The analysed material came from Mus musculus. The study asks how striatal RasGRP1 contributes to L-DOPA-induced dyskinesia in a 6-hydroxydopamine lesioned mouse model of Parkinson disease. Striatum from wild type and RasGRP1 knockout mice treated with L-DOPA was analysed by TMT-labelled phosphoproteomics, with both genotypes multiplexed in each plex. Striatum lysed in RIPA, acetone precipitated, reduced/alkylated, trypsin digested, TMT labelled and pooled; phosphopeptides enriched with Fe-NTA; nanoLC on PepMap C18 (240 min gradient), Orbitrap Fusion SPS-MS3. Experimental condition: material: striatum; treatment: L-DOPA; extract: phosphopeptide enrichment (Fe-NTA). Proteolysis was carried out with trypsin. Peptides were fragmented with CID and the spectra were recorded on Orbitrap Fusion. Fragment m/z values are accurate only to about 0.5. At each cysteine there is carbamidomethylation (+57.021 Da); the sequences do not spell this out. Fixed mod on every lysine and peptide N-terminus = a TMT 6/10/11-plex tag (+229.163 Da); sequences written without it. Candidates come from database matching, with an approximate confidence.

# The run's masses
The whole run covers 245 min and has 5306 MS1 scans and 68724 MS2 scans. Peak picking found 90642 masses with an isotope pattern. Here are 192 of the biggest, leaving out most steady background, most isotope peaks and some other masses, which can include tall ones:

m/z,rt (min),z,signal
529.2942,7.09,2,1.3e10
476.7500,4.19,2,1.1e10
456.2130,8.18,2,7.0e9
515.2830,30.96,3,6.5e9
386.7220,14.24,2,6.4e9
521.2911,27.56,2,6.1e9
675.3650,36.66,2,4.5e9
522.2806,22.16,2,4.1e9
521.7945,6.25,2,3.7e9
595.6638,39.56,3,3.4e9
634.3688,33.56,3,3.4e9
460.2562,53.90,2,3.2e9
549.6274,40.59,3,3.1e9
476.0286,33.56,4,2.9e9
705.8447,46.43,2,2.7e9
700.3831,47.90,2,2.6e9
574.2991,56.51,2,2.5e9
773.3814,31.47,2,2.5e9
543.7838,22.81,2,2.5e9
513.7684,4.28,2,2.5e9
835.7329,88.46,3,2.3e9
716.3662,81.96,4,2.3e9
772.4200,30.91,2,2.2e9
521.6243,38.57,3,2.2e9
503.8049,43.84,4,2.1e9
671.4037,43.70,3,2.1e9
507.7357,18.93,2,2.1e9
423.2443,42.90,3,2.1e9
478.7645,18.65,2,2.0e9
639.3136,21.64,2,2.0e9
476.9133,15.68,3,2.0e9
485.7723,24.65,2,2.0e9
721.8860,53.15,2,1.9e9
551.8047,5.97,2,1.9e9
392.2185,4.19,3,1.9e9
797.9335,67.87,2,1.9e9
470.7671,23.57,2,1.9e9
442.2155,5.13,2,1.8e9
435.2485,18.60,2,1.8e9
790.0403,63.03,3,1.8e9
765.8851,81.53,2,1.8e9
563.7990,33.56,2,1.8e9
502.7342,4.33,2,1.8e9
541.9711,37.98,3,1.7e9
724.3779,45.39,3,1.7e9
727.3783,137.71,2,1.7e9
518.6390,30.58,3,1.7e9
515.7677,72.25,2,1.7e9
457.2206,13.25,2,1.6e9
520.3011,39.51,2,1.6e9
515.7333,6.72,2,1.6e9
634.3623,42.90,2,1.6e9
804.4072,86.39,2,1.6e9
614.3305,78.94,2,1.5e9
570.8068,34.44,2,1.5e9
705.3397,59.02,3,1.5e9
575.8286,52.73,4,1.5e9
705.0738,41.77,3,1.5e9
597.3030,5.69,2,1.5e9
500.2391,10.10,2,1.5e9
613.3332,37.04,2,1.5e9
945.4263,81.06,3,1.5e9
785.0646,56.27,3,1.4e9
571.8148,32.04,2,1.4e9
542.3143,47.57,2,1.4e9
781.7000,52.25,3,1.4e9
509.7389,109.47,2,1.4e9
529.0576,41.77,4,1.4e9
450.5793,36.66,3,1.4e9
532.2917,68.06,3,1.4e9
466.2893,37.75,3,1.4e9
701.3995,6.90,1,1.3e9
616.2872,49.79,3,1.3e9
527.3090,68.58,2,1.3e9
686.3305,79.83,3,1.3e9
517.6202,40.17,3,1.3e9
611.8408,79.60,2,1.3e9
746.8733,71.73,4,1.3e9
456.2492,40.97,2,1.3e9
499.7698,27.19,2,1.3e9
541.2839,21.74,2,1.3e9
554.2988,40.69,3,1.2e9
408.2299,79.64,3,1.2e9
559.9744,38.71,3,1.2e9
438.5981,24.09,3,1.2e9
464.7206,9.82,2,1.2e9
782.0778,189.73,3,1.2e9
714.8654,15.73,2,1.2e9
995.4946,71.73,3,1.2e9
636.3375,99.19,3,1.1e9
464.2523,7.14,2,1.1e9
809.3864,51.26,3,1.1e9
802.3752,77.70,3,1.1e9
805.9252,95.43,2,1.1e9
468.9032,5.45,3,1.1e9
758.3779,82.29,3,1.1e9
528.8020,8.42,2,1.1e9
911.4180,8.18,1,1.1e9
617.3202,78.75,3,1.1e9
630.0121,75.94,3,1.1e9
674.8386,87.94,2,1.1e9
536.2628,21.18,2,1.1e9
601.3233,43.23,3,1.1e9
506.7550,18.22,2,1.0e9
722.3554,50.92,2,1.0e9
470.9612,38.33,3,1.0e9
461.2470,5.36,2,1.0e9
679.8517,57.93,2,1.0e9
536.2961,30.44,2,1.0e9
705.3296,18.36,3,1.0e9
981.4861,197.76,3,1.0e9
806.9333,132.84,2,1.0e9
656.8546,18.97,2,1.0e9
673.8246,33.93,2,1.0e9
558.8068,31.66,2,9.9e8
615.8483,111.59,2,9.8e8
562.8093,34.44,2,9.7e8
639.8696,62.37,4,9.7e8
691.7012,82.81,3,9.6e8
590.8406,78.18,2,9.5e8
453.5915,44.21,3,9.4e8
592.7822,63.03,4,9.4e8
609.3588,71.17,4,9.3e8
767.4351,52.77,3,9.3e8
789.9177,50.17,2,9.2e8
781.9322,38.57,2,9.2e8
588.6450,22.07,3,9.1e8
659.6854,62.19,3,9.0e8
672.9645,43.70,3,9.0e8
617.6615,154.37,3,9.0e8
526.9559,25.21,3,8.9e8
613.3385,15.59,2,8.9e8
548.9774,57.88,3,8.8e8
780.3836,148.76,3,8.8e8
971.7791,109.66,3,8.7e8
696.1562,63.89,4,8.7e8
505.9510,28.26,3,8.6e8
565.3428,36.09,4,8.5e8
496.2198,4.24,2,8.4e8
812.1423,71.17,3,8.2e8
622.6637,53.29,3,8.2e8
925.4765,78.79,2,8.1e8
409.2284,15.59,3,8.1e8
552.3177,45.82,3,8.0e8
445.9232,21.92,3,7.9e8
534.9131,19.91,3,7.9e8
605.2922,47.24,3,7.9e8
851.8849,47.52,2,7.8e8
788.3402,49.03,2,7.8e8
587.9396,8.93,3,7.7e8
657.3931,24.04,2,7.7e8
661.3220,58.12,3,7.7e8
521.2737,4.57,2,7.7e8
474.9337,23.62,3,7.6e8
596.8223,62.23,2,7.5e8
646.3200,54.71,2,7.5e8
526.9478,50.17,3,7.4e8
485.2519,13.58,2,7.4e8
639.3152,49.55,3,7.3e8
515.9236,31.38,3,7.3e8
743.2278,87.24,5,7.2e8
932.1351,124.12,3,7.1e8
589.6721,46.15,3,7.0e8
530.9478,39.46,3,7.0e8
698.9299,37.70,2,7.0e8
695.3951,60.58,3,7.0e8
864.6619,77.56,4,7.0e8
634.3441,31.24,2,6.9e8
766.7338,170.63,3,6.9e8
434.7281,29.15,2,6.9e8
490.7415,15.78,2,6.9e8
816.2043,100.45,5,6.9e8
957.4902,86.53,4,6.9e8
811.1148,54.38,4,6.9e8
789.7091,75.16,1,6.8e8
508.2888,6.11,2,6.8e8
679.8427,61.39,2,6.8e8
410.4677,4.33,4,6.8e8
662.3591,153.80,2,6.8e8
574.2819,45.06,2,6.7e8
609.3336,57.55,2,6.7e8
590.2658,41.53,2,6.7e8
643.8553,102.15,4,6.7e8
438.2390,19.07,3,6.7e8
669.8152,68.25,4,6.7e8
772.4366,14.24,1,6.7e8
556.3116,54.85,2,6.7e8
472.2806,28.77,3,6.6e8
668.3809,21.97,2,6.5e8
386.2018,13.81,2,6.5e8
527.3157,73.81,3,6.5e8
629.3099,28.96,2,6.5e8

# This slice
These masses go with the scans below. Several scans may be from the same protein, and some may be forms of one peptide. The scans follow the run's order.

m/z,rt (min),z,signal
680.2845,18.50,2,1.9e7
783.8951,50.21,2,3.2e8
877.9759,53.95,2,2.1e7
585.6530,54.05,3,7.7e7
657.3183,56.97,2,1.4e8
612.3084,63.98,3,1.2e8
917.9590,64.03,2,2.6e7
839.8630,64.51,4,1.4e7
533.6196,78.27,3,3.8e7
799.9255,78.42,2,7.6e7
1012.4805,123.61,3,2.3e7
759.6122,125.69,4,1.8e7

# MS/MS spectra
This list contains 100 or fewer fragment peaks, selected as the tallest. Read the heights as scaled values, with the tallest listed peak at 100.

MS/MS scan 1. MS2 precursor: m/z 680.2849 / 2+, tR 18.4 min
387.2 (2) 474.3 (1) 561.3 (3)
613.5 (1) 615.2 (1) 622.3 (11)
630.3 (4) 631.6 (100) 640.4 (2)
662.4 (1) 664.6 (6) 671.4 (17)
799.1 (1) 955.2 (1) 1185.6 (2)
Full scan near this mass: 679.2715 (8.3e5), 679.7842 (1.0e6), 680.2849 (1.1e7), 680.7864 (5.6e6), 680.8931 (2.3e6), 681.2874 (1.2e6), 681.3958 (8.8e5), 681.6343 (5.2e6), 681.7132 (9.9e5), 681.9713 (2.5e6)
Leading candidate: DTDS[Phospho]TGSPDR, probability 0.80 / DTDST[Phospho]GSPDR, probability 0.10
Positional isomers that this scan does not fully resolve.
Annotated peaks (first sequence): 387.2 = y3, 474.3 = y4, 561.3 = b3, 630.3 = b4-98, 631.6 = p-98^2, 671.4 = p-18^2

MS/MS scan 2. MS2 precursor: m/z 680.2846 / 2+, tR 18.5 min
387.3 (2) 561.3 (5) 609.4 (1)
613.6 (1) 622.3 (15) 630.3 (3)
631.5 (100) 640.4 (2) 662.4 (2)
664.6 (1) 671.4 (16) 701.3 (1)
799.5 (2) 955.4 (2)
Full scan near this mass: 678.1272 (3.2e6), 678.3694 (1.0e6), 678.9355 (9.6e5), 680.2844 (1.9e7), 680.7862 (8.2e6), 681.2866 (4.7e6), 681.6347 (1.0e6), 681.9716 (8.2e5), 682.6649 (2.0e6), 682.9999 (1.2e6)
Leading candidate: DTDS[Phospho]TGSPDR, probability 0.45 / DTDSTGS[Phospho]PDR, probability 0.30 / DTDST[Phospho]GSPDR, probability 0.15
Positional isomers that this scan does not fully resolve.
Annotated peaks (first sequence): 387.3 = y3, 561.3 = b3, 630.3 = b4-98, 631.5 = p-98^2, 671.4 = p-18^2, 701.3 = y7-98, 955.4 = b7-18

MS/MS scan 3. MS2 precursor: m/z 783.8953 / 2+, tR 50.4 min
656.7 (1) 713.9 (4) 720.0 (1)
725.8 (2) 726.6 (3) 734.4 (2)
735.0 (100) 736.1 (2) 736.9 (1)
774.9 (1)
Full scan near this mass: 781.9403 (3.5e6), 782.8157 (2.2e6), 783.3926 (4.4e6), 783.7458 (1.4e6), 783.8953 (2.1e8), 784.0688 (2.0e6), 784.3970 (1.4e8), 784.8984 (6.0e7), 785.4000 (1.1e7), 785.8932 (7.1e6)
Leading candidate: NLS[Phospho]SEEVARPR, probability 0.30 / NLSS[Phospho]EEVARPR, probability 0.30
Positional isomers that this scan does not fully resolve.
Annotated peaks (first sequence): 735.0 = p-98^2

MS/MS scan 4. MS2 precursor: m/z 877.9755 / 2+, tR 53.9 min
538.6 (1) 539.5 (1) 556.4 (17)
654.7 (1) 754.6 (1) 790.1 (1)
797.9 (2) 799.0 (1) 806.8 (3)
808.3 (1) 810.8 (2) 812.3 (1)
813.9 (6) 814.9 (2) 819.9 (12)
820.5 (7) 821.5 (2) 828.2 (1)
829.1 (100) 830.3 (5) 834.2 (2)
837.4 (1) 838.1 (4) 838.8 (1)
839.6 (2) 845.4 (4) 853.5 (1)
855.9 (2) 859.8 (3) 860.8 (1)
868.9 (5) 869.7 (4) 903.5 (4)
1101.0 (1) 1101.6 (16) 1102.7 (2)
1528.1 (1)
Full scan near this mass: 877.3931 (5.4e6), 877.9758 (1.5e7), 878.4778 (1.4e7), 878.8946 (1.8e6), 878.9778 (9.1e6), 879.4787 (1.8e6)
Leading candidate: RST[Phospho]PTPELTSK, probability 0.70 / RS[Phospho]TPTPELTSK, probability 0.15
Positional isomers that this scan does not fully resolve.
Annotated peaks (first sequence): 556.4 = b3-98, 754.6 = b5-98, 829.1 = p-98^2, 834.2 = b5-18, 868.9 = p-18^2, 903.5 = y6, 1101.6 = y8, 1102.7 = y8 iso1

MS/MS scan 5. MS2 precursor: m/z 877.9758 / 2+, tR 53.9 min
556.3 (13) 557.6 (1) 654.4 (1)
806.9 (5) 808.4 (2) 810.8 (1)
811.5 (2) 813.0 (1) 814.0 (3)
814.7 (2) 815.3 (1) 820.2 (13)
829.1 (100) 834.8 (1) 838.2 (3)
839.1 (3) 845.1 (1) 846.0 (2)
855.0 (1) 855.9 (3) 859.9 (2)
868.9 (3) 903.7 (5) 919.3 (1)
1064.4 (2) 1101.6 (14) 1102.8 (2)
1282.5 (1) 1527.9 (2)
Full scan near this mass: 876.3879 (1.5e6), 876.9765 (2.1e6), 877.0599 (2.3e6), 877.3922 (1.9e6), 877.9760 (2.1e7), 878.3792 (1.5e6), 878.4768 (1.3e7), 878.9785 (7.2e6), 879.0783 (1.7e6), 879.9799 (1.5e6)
Leading candidate: RST[Phospho]PTPELTSK, probability 0.75 / RS[Phospho]TPTPELTSK, probability 0.10
Positional isomers that this scan does not fully resolve.
Annotated peaks (first sequence): 556.3 = b3-98, 829.1 = p-98^2, 868.9 = p-18^2, 903.7 = y6, 1101.6 = y8, 1102.8 = y8 iso1

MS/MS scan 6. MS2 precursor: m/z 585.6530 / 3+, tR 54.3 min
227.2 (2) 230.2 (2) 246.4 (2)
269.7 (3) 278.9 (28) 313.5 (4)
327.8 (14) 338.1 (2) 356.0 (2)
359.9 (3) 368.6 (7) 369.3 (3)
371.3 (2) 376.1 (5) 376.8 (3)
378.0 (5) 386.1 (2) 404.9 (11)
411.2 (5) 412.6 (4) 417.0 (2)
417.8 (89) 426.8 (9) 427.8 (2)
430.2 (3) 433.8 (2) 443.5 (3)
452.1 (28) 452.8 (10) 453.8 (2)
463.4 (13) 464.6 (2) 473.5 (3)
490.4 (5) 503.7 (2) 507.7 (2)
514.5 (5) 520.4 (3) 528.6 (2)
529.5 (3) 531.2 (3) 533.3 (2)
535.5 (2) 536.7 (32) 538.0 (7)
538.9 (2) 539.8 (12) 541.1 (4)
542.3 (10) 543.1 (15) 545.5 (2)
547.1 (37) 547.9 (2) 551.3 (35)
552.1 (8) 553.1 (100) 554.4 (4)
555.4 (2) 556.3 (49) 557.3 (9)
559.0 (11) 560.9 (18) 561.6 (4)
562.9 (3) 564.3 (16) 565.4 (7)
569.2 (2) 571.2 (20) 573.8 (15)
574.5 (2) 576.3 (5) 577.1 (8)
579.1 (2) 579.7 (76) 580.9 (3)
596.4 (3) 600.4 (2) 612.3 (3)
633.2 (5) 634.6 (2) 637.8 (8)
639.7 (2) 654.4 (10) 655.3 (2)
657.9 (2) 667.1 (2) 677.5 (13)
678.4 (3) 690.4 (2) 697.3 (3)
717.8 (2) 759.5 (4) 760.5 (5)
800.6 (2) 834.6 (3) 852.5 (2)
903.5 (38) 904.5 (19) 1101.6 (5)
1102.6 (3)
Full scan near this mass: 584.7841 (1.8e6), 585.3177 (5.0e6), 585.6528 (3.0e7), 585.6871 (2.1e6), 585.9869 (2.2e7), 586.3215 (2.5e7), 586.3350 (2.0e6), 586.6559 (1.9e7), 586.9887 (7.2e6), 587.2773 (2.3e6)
Leading candidate: RST[Phospho]PTPELTSK, probability 0.60 / RS[Phospho]TPTPELTSK, probability 0.25 / RSTPT[Phospho]PELTSK, probability 0.15
Positional isomers that this scan does not fully resolve.
Annotated peaks (first sequence): 278.9 = b3-98^2, 417.8 = b5-18^2, 452.1 = y6^2, 463.4 = y2, 464.6 = y2 iso1, 539.8 = b7^2, 542.3 = y8-18^2, 551.3 = y8^2, 553.1 = p-98^3, 556.3 = b3-98, 557.3 = b3-98 iso1, 564.3 = y3, 565.4 = y3 iso1, 579.7 = p-18^3, 596.4 = b8^2, 637.8 = b9-18^2, 654.4 = b3, 655.3 = b3 iso1, 677.5 = y4, 678.4 = y4 iso1, 903.5 = y6, 904.5 = y6 iso1, 1101.6 = y8, 1102.6 = y8 iso1

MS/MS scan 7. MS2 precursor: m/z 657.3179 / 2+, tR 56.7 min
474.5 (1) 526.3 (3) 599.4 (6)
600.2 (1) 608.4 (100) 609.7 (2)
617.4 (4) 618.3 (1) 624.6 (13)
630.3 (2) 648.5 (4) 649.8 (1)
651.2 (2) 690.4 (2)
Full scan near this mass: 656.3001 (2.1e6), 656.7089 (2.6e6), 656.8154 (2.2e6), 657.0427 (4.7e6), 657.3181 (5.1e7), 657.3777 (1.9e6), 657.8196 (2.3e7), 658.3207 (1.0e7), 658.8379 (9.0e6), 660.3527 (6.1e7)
Leading candidate: unassigned

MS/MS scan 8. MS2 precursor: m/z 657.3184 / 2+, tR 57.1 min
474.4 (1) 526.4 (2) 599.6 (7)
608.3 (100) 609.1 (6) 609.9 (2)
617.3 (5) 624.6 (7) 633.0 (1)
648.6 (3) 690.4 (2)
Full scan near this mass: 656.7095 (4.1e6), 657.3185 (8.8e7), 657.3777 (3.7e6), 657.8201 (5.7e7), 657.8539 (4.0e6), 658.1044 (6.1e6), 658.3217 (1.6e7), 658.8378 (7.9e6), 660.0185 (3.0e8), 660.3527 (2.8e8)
Leading candidate: NLS[Phospho]SEEVAR, probability 0.30
Annotated peaks: 526.4 = b3-98, 608.3 = p-98^2, 648.6 = p-18^2, 690.4 = y6

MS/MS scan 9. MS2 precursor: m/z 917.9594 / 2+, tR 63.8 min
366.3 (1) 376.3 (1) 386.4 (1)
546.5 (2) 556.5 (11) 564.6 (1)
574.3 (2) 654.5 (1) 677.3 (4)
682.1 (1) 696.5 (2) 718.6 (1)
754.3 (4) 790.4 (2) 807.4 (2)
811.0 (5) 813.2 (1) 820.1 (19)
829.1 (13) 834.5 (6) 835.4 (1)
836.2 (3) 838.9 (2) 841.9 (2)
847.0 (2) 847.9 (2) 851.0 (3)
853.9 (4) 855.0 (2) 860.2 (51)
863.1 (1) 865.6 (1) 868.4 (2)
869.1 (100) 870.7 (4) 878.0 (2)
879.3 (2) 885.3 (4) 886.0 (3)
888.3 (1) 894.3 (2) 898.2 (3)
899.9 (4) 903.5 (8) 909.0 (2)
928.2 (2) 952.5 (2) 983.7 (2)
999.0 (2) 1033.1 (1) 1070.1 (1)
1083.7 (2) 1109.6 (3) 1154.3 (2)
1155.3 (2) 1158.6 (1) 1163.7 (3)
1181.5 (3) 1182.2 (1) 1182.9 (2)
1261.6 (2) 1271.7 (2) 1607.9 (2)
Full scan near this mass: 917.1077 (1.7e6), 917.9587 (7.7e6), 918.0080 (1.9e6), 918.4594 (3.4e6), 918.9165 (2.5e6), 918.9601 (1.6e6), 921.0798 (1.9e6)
Leading candidate: RST[Phospho]PT[Phospho]PELTSK, probability 0.70 / RS[Phospho]TPT[Phospho]PELTSK, probability 0.25
Positional isomers that this scan does not fully resolve.
Annotated peaks (first sequence): 556.5 = b3-98, 677.3 = y4, 834.5 = b5-98, 835.4 = b5-98 iso1, 869.1 = p-98^2, 885.3 = y6-18, 903.5 = y6, 1083.7 = y8-98, 1163.7 = y8-18, 1181.5 = y8, 1271.7 = b8

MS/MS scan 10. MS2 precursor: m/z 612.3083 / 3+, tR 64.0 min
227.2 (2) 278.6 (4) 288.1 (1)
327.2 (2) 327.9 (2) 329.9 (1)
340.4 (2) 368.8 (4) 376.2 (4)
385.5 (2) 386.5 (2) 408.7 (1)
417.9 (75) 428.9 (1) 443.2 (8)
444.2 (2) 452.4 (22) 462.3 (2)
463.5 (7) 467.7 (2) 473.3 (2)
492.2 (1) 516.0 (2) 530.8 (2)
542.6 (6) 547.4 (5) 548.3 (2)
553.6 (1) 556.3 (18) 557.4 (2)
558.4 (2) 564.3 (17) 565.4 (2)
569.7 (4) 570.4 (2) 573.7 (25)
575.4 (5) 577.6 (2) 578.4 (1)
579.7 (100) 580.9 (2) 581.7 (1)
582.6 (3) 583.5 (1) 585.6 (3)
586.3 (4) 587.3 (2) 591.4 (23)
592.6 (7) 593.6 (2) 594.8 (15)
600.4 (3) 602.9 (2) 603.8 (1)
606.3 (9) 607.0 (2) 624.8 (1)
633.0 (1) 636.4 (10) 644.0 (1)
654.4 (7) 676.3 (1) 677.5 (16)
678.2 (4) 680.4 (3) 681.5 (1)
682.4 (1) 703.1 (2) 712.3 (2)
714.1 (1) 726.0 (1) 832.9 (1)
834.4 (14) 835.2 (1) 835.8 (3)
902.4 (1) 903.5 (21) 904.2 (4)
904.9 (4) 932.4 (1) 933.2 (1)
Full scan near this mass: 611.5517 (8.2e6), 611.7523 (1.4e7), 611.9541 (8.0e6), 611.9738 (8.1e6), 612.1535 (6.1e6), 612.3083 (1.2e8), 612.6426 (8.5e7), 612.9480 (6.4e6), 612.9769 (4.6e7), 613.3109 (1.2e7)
Leading candidate: RST[Phospho]PT[Phospho]PELTSK, probability 0.75 / RS[Phospho]TPT[Phospho]PELTSK, probability 0.25
Positional isomers that this scan does not fully resolve.
Annotated peaks (first sequence): 278.6 = b3-98^2, 327.2 = b4-98^2, 417.9 = b5-98^2, 452.4 = y6^2, 463.5 = y2, 530.8 = b7-98^2, 547.4 = y3-17, 556.3 = b3-98, 557.4 = b3-98 iso1, 564.3 = y3, 565.4 = y3 iso1, 579.7 = p-98^3, 591.4 = y8^2, 606.3 = p-18^3, 636.4 = b8^2 or b3-18, 654.4 = b3, 677.5 = y4, 834.4 = b5-98, 903.5 = y6

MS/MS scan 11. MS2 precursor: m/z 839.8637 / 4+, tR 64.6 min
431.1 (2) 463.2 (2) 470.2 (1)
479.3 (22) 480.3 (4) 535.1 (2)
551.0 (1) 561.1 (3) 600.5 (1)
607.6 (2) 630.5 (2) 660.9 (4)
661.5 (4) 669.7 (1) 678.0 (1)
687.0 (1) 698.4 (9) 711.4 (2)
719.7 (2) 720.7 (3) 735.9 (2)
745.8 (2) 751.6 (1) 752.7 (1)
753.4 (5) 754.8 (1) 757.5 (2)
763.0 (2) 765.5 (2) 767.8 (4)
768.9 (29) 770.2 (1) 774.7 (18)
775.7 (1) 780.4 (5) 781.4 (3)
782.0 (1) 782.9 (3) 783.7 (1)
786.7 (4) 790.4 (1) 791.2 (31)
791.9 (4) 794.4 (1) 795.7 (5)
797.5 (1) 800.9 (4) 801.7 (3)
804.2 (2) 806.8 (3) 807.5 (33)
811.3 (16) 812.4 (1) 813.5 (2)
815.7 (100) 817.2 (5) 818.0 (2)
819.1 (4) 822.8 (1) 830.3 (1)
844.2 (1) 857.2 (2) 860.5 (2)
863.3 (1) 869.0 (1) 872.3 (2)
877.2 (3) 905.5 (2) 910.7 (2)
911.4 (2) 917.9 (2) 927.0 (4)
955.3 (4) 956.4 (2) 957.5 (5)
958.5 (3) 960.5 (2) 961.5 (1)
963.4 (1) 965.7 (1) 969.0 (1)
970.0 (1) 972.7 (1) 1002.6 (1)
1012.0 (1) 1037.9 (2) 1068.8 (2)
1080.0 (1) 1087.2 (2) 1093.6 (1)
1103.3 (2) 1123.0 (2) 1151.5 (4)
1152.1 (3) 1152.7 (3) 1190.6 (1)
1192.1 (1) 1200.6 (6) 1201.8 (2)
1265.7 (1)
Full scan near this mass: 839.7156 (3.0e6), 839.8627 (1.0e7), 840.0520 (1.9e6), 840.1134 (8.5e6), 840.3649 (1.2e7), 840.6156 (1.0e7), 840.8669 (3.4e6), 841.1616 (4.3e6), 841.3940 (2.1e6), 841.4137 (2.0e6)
Leading candidate: DTDS[Phospho]TGS[Phospho]PDRDGMQPSPHEPPYHSK, probability 0.45 / DTDST[Phospho]GS[Phospho]PDRDGMQPSPHEPPYHSK, probability 0.20 / DT[Phospho]DSTGS[Phospho]PDRDGMQPSPHEPPYHSK, probability 0.15 / DTDS[Phospho]T[Phospho]GSPDRDGMQPSPHEPPYHSK, probability 0.10
Positional isomers that this scan does not fully resolve.
Annotated peaks (first sequence): 463.2 = y2, 479.3 = y6^2, 660.9 = y9^2, 698.4 = y16^3, 768.9 = b11^2 or y18^3, 811.3 = b5-18, 812.4 = b5-18 iso1, 815.7 = p-98^4, 817.2 = y12^2, 955.3 = b7-98, 956.4 = b7-98 iso1, 957.5 = y6, 958.5 = y6 iso1, 1087.2 = b18-98^2, 1151.5 = b19-98^2

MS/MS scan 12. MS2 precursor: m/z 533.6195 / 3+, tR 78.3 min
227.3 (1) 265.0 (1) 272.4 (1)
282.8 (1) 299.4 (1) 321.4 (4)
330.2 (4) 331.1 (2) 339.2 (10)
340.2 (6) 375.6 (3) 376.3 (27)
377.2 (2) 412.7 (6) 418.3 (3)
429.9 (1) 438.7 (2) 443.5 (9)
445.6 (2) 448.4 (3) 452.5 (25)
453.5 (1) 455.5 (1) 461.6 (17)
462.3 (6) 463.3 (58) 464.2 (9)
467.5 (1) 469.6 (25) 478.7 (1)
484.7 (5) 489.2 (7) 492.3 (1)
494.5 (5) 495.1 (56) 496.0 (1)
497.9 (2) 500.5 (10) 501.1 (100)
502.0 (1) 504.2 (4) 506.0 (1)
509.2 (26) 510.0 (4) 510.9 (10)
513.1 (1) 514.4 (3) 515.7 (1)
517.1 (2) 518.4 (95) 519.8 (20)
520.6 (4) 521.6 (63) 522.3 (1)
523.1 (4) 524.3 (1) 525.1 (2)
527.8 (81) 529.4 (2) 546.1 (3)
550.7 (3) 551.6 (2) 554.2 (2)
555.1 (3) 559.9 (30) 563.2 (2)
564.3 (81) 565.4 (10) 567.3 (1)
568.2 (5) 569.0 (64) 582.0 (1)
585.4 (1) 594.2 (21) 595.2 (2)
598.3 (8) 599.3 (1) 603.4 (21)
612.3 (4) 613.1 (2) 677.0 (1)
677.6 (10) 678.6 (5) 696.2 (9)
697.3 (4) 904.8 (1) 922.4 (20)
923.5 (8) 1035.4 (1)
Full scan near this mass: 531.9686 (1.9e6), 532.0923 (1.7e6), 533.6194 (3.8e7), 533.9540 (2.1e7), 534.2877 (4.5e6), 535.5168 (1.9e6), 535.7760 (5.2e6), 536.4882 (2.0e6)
Leading candidate: ST[Phospho]PTPELTSK, probability 0.40 / STPT[Phospho]PELTSK, probability 0.30 / S[Phospho]TPTPELTSK, probability 0.25
Positional isomers that this scan does not fully resolve.
Annotated peaks (first sequence): 339.2 = y4^2, 376.3 = y1, 377.2 = y1 iso1, 412.7 = b6-98^2, 452.5 = y6^2, 461.6 = b6^2, 463.3 = y2, 464.2 = y2 iso1, 469.6 = b7-98^2, 501.1 = p-98^3, 509.2 = b7-18^2, 518.4 = b7^2, 519.8 = b8-98^2, 527.8 = p-18^3, 559.9 = b8-18^2, 563.2 = b9-98^2, 564.3 = y3, 565.4 = y3 iso1, 569.0 = b8^2, 598.3 = b4-98, 599.3 = b4-98 iso1, 603.4 = b9-18^2, 612.3 = b9^2, 677.6 = y4, 678.6 = y4 iso1, 696.2 = b4, 697.3 = b4 iso1, 922.4 = b6, 923.5 = b6 iso1

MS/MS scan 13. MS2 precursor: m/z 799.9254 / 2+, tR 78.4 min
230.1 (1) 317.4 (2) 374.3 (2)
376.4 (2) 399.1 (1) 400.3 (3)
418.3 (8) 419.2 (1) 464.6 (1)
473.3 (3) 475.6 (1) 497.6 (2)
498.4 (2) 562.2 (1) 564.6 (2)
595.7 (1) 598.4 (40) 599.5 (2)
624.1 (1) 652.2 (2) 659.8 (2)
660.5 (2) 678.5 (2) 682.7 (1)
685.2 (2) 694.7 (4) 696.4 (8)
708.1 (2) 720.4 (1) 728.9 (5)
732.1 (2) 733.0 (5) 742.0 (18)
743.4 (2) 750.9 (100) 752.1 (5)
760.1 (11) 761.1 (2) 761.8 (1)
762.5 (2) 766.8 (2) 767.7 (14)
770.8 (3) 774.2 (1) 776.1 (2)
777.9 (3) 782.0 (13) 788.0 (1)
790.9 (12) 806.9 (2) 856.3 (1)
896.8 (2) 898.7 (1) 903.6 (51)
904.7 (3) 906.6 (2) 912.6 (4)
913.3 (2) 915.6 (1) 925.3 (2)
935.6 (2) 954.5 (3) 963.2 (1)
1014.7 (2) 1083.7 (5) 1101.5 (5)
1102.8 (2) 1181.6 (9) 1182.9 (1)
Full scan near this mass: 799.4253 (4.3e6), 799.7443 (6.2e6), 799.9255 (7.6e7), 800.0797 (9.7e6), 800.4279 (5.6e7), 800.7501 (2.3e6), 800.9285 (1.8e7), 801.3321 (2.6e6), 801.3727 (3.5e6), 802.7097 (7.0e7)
Leading candidate: STPT[Phospho]PELTSK, probability 0.60 / ST[Phospho]PTPELTSK, probability 0.35
Positional isomers that this scan does not fully resolve.
Annotated peaks (first sequence): 400.3 = b2-18, 418.3 = b2, 419.2 = b2 iso1, 598.4 = b4-98, 599.5 = b4-98 iso1, 678.5 = b4-18, 696.4 = b4, 750.9 = p-98^2, 790.9 = p-18^2, 903.6 = y6, 904.7 = y6 iso1, 1083.7 = y8-98, 1181.6 = y8

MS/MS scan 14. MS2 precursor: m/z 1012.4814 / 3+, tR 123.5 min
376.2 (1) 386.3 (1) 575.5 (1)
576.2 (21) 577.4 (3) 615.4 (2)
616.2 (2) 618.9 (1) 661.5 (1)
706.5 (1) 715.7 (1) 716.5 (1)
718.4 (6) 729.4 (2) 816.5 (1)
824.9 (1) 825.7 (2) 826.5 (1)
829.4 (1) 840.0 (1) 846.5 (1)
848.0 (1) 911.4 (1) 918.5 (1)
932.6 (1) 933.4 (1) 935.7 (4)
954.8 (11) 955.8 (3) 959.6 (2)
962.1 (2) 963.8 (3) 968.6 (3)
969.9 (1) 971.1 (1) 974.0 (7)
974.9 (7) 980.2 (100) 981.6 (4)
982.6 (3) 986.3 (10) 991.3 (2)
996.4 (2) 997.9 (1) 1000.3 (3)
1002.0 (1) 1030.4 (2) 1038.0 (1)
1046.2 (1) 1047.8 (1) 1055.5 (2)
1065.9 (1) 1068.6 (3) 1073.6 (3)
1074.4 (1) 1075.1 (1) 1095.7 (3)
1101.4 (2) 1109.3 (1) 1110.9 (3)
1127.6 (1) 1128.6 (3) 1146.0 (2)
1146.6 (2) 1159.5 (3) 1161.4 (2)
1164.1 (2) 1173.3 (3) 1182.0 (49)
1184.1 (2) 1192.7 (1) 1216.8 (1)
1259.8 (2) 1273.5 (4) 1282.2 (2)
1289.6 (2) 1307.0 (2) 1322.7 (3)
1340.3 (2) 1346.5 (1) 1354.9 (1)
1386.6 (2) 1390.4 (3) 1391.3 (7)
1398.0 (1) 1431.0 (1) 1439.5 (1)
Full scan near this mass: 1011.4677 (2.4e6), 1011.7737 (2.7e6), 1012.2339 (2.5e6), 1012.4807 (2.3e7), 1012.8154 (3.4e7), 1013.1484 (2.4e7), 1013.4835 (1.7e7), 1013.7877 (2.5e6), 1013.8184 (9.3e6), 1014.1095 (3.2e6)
Leading candidate: YNS[Phospho]PELDEEGYSIRPEEPGSTK, probability 0.98
Annotated peaks: 576.2 = b3-98, 577.4 = b3-98 iso1, 718.4 = y5, 825.7 = y13^2, 954.8 = y15^2, 959.6 = y7-17, 980.2 = p-98^3, 981.6 = b15-98^2, 1068.6 = y17^2, 1073.6 = y8, 1110.9 = b17-98^2, 1128.6 = b7, 1182.0 = y19^2, 1273.5 = y21-98^2, 1386.6 = b9

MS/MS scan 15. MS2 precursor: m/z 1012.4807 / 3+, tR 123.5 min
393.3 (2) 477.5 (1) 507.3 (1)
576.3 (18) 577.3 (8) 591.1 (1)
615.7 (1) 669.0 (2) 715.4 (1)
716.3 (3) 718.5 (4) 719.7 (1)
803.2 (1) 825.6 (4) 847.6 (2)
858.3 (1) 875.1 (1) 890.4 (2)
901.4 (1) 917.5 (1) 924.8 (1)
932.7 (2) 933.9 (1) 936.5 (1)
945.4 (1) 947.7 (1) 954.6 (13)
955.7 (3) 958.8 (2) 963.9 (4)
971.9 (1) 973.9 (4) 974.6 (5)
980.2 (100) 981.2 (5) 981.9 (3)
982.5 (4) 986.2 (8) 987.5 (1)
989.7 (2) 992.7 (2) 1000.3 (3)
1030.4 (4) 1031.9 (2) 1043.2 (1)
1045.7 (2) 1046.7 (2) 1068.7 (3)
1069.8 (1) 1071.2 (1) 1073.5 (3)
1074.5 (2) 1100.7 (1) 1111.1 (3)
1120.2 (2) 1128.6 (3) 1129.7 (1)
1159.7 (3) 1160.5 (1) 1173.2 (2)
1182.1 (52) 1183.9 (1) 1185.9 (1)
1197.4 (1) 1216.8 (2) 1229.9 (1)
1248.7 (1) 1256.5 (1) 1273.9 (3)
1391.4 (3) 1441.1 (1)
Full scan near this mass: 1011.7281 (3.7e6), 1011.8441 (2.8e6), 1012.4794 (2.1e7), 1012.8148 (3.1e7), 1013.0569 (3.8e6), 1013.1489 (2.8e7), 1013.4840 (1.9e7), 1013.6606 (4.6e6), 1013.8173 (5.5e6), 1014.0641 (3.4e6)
The same precursor as scan 14 and at about the same time. Shared peaks include that scan's b7, y5, y8, y13^2, y15^2 and y17^2.
Leading candidate: YNS[Phospho]PELDEEGYSIRPEEPGSTK, probability 0.99
Annotated peaks: 576.3 = b3-98, 577.3 = b3-98 iso1, 718.5 = y5, 719.7 = y5 iso1, 825.6 = y13^2, 954.6 = y15^2, 980.2 = p-98^3, 1068.7 = y17^2, 1073.5 = y8, 1074.5 = y8 iso1, 1128.6 = b7, 1129.7 = b7 iso1

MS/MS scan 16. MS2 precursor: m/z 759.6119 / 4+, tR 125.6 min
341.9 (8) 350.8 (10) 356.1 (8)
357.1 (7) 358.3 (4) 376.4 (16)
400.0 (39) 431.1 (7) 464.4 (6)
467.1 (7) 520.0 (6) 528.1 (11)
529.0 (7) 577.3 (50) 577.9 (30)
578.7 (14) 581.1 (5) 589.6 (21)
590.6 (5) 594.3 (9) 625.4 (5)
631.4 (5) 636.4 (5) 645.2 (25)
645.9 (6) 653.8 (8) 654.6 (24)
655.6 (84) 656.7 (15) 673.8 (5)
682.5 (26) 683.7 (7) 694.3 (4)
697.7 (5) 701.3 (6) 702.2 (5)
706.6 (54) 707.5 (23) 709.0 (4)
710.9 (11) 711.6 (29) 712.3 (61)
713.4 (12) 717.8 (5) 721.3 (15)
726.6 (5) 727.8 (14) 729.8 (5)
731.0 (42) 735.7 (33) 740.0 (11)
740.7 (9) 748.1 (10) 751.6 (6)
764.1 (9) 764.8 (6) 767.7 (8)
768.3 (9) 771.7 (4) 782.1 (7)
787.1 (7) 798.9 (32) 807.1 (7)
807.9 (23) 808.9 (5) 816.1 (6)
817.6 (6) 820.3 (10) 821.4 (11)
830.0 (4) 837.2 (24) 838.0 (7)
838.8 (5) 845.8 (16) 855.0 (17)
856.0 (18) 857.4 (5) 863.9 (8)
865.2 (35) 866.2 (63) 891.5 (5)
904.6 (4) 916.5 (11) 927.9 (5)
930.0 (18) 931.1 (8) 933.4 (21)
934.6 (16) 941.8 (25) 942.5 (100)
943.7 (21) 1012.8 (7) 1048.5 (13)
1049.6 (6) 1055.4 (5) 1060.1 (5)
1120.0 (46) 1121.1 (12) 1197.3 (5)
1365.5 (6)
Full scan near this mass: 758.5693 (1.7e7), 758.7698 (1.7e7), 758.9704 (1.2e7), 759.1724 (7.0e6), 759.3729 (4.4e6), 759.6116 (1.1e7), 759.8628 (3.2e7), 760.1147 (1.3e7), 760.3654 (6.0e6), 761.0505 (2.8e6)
Leading candidate: YNSPELDEEGYSIRPEEPGS[Phospho]TK, probability 0.50 / YNSPELDEEGYSIRPEEPGST[Phospho]K, probability 0.45
Positional isomers that this scan does not fully resolve.
Annotated peaks (first sequence): 350.8 = y5-98^2, 376.4 = y1, 400.0 = y5^2, 594.3 = b3, 655.6 = y9^2, 682.5 = b10^2, 701.3 = y4, 706.6 = y11-98^2, 712.3 = y10^2, 764.1 = b11^2, 820.3 = b5, 837.2 = y12^2, 863.9 = b13^2, 865.2 = y13^2, 916.5 = b6-17, 930.0 = y14^2, 933.4 = b6, 941.8 = b14^2, 1048.5 = b7, 1049.6 = b7 iso1

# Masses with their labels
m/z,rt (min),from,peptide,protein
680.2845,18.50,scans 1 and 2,DTDS[Phospho]TGSPDR (site uncertain),Sgip1
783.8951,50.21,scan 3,NLS[Phospho]SEEVARPR (only a guess),"Sgip1, if the peptide is right"
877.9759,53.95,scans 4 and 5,RST[Phospho]PTPELTSK (site uncertain),Sgip1
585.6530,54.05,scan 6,RST[Phospho]PTPELTSK (site uncertain),Sgip1
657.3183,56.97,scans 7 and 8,NLS[Phospho]SEEVAR (only a guess),"Sgip1, if the peptide is right"
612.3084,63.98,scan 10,RST[Phospho]PT[Phospho]PELTSK (site uncertain),Sgip1
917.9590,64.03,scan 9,RST[Phospho]PT[Phospho]PELTSK (site uncertain),Sgip1
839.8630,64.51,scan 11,DTDS[Phospho]TGS[Phospho]PDRDGMQPSPHEPPYHSK (site uncertain),Sgip1
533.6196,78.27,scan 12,ST[Phospho]PTPELTSK (site uncertain),Sgip1
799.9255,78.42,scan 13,STPT[Phospho]PELTSK (site uncertain),Sgip1
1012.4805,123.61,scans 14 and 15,YNS[Phospho]PELDEEGYSIRPEEPGSTK,Sgip1
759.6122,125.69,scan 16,YNSPELDEEGYSIRPEEPGS[Phospho]TK (site uncertain),Sgip1

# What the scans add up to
- Scans 1, 2, 4, 5, 6, 9, 10, 11, 12, 13, 14, 15 and 16: 5 peptides of SH3-containing GRB2-like protein 3-interacting protein 1 (Sgip1, Q8VD37). These scans cover residues 21-45, 76-97 and 178-188 of its 806 residues. Scans 3 and 8 may belong here too.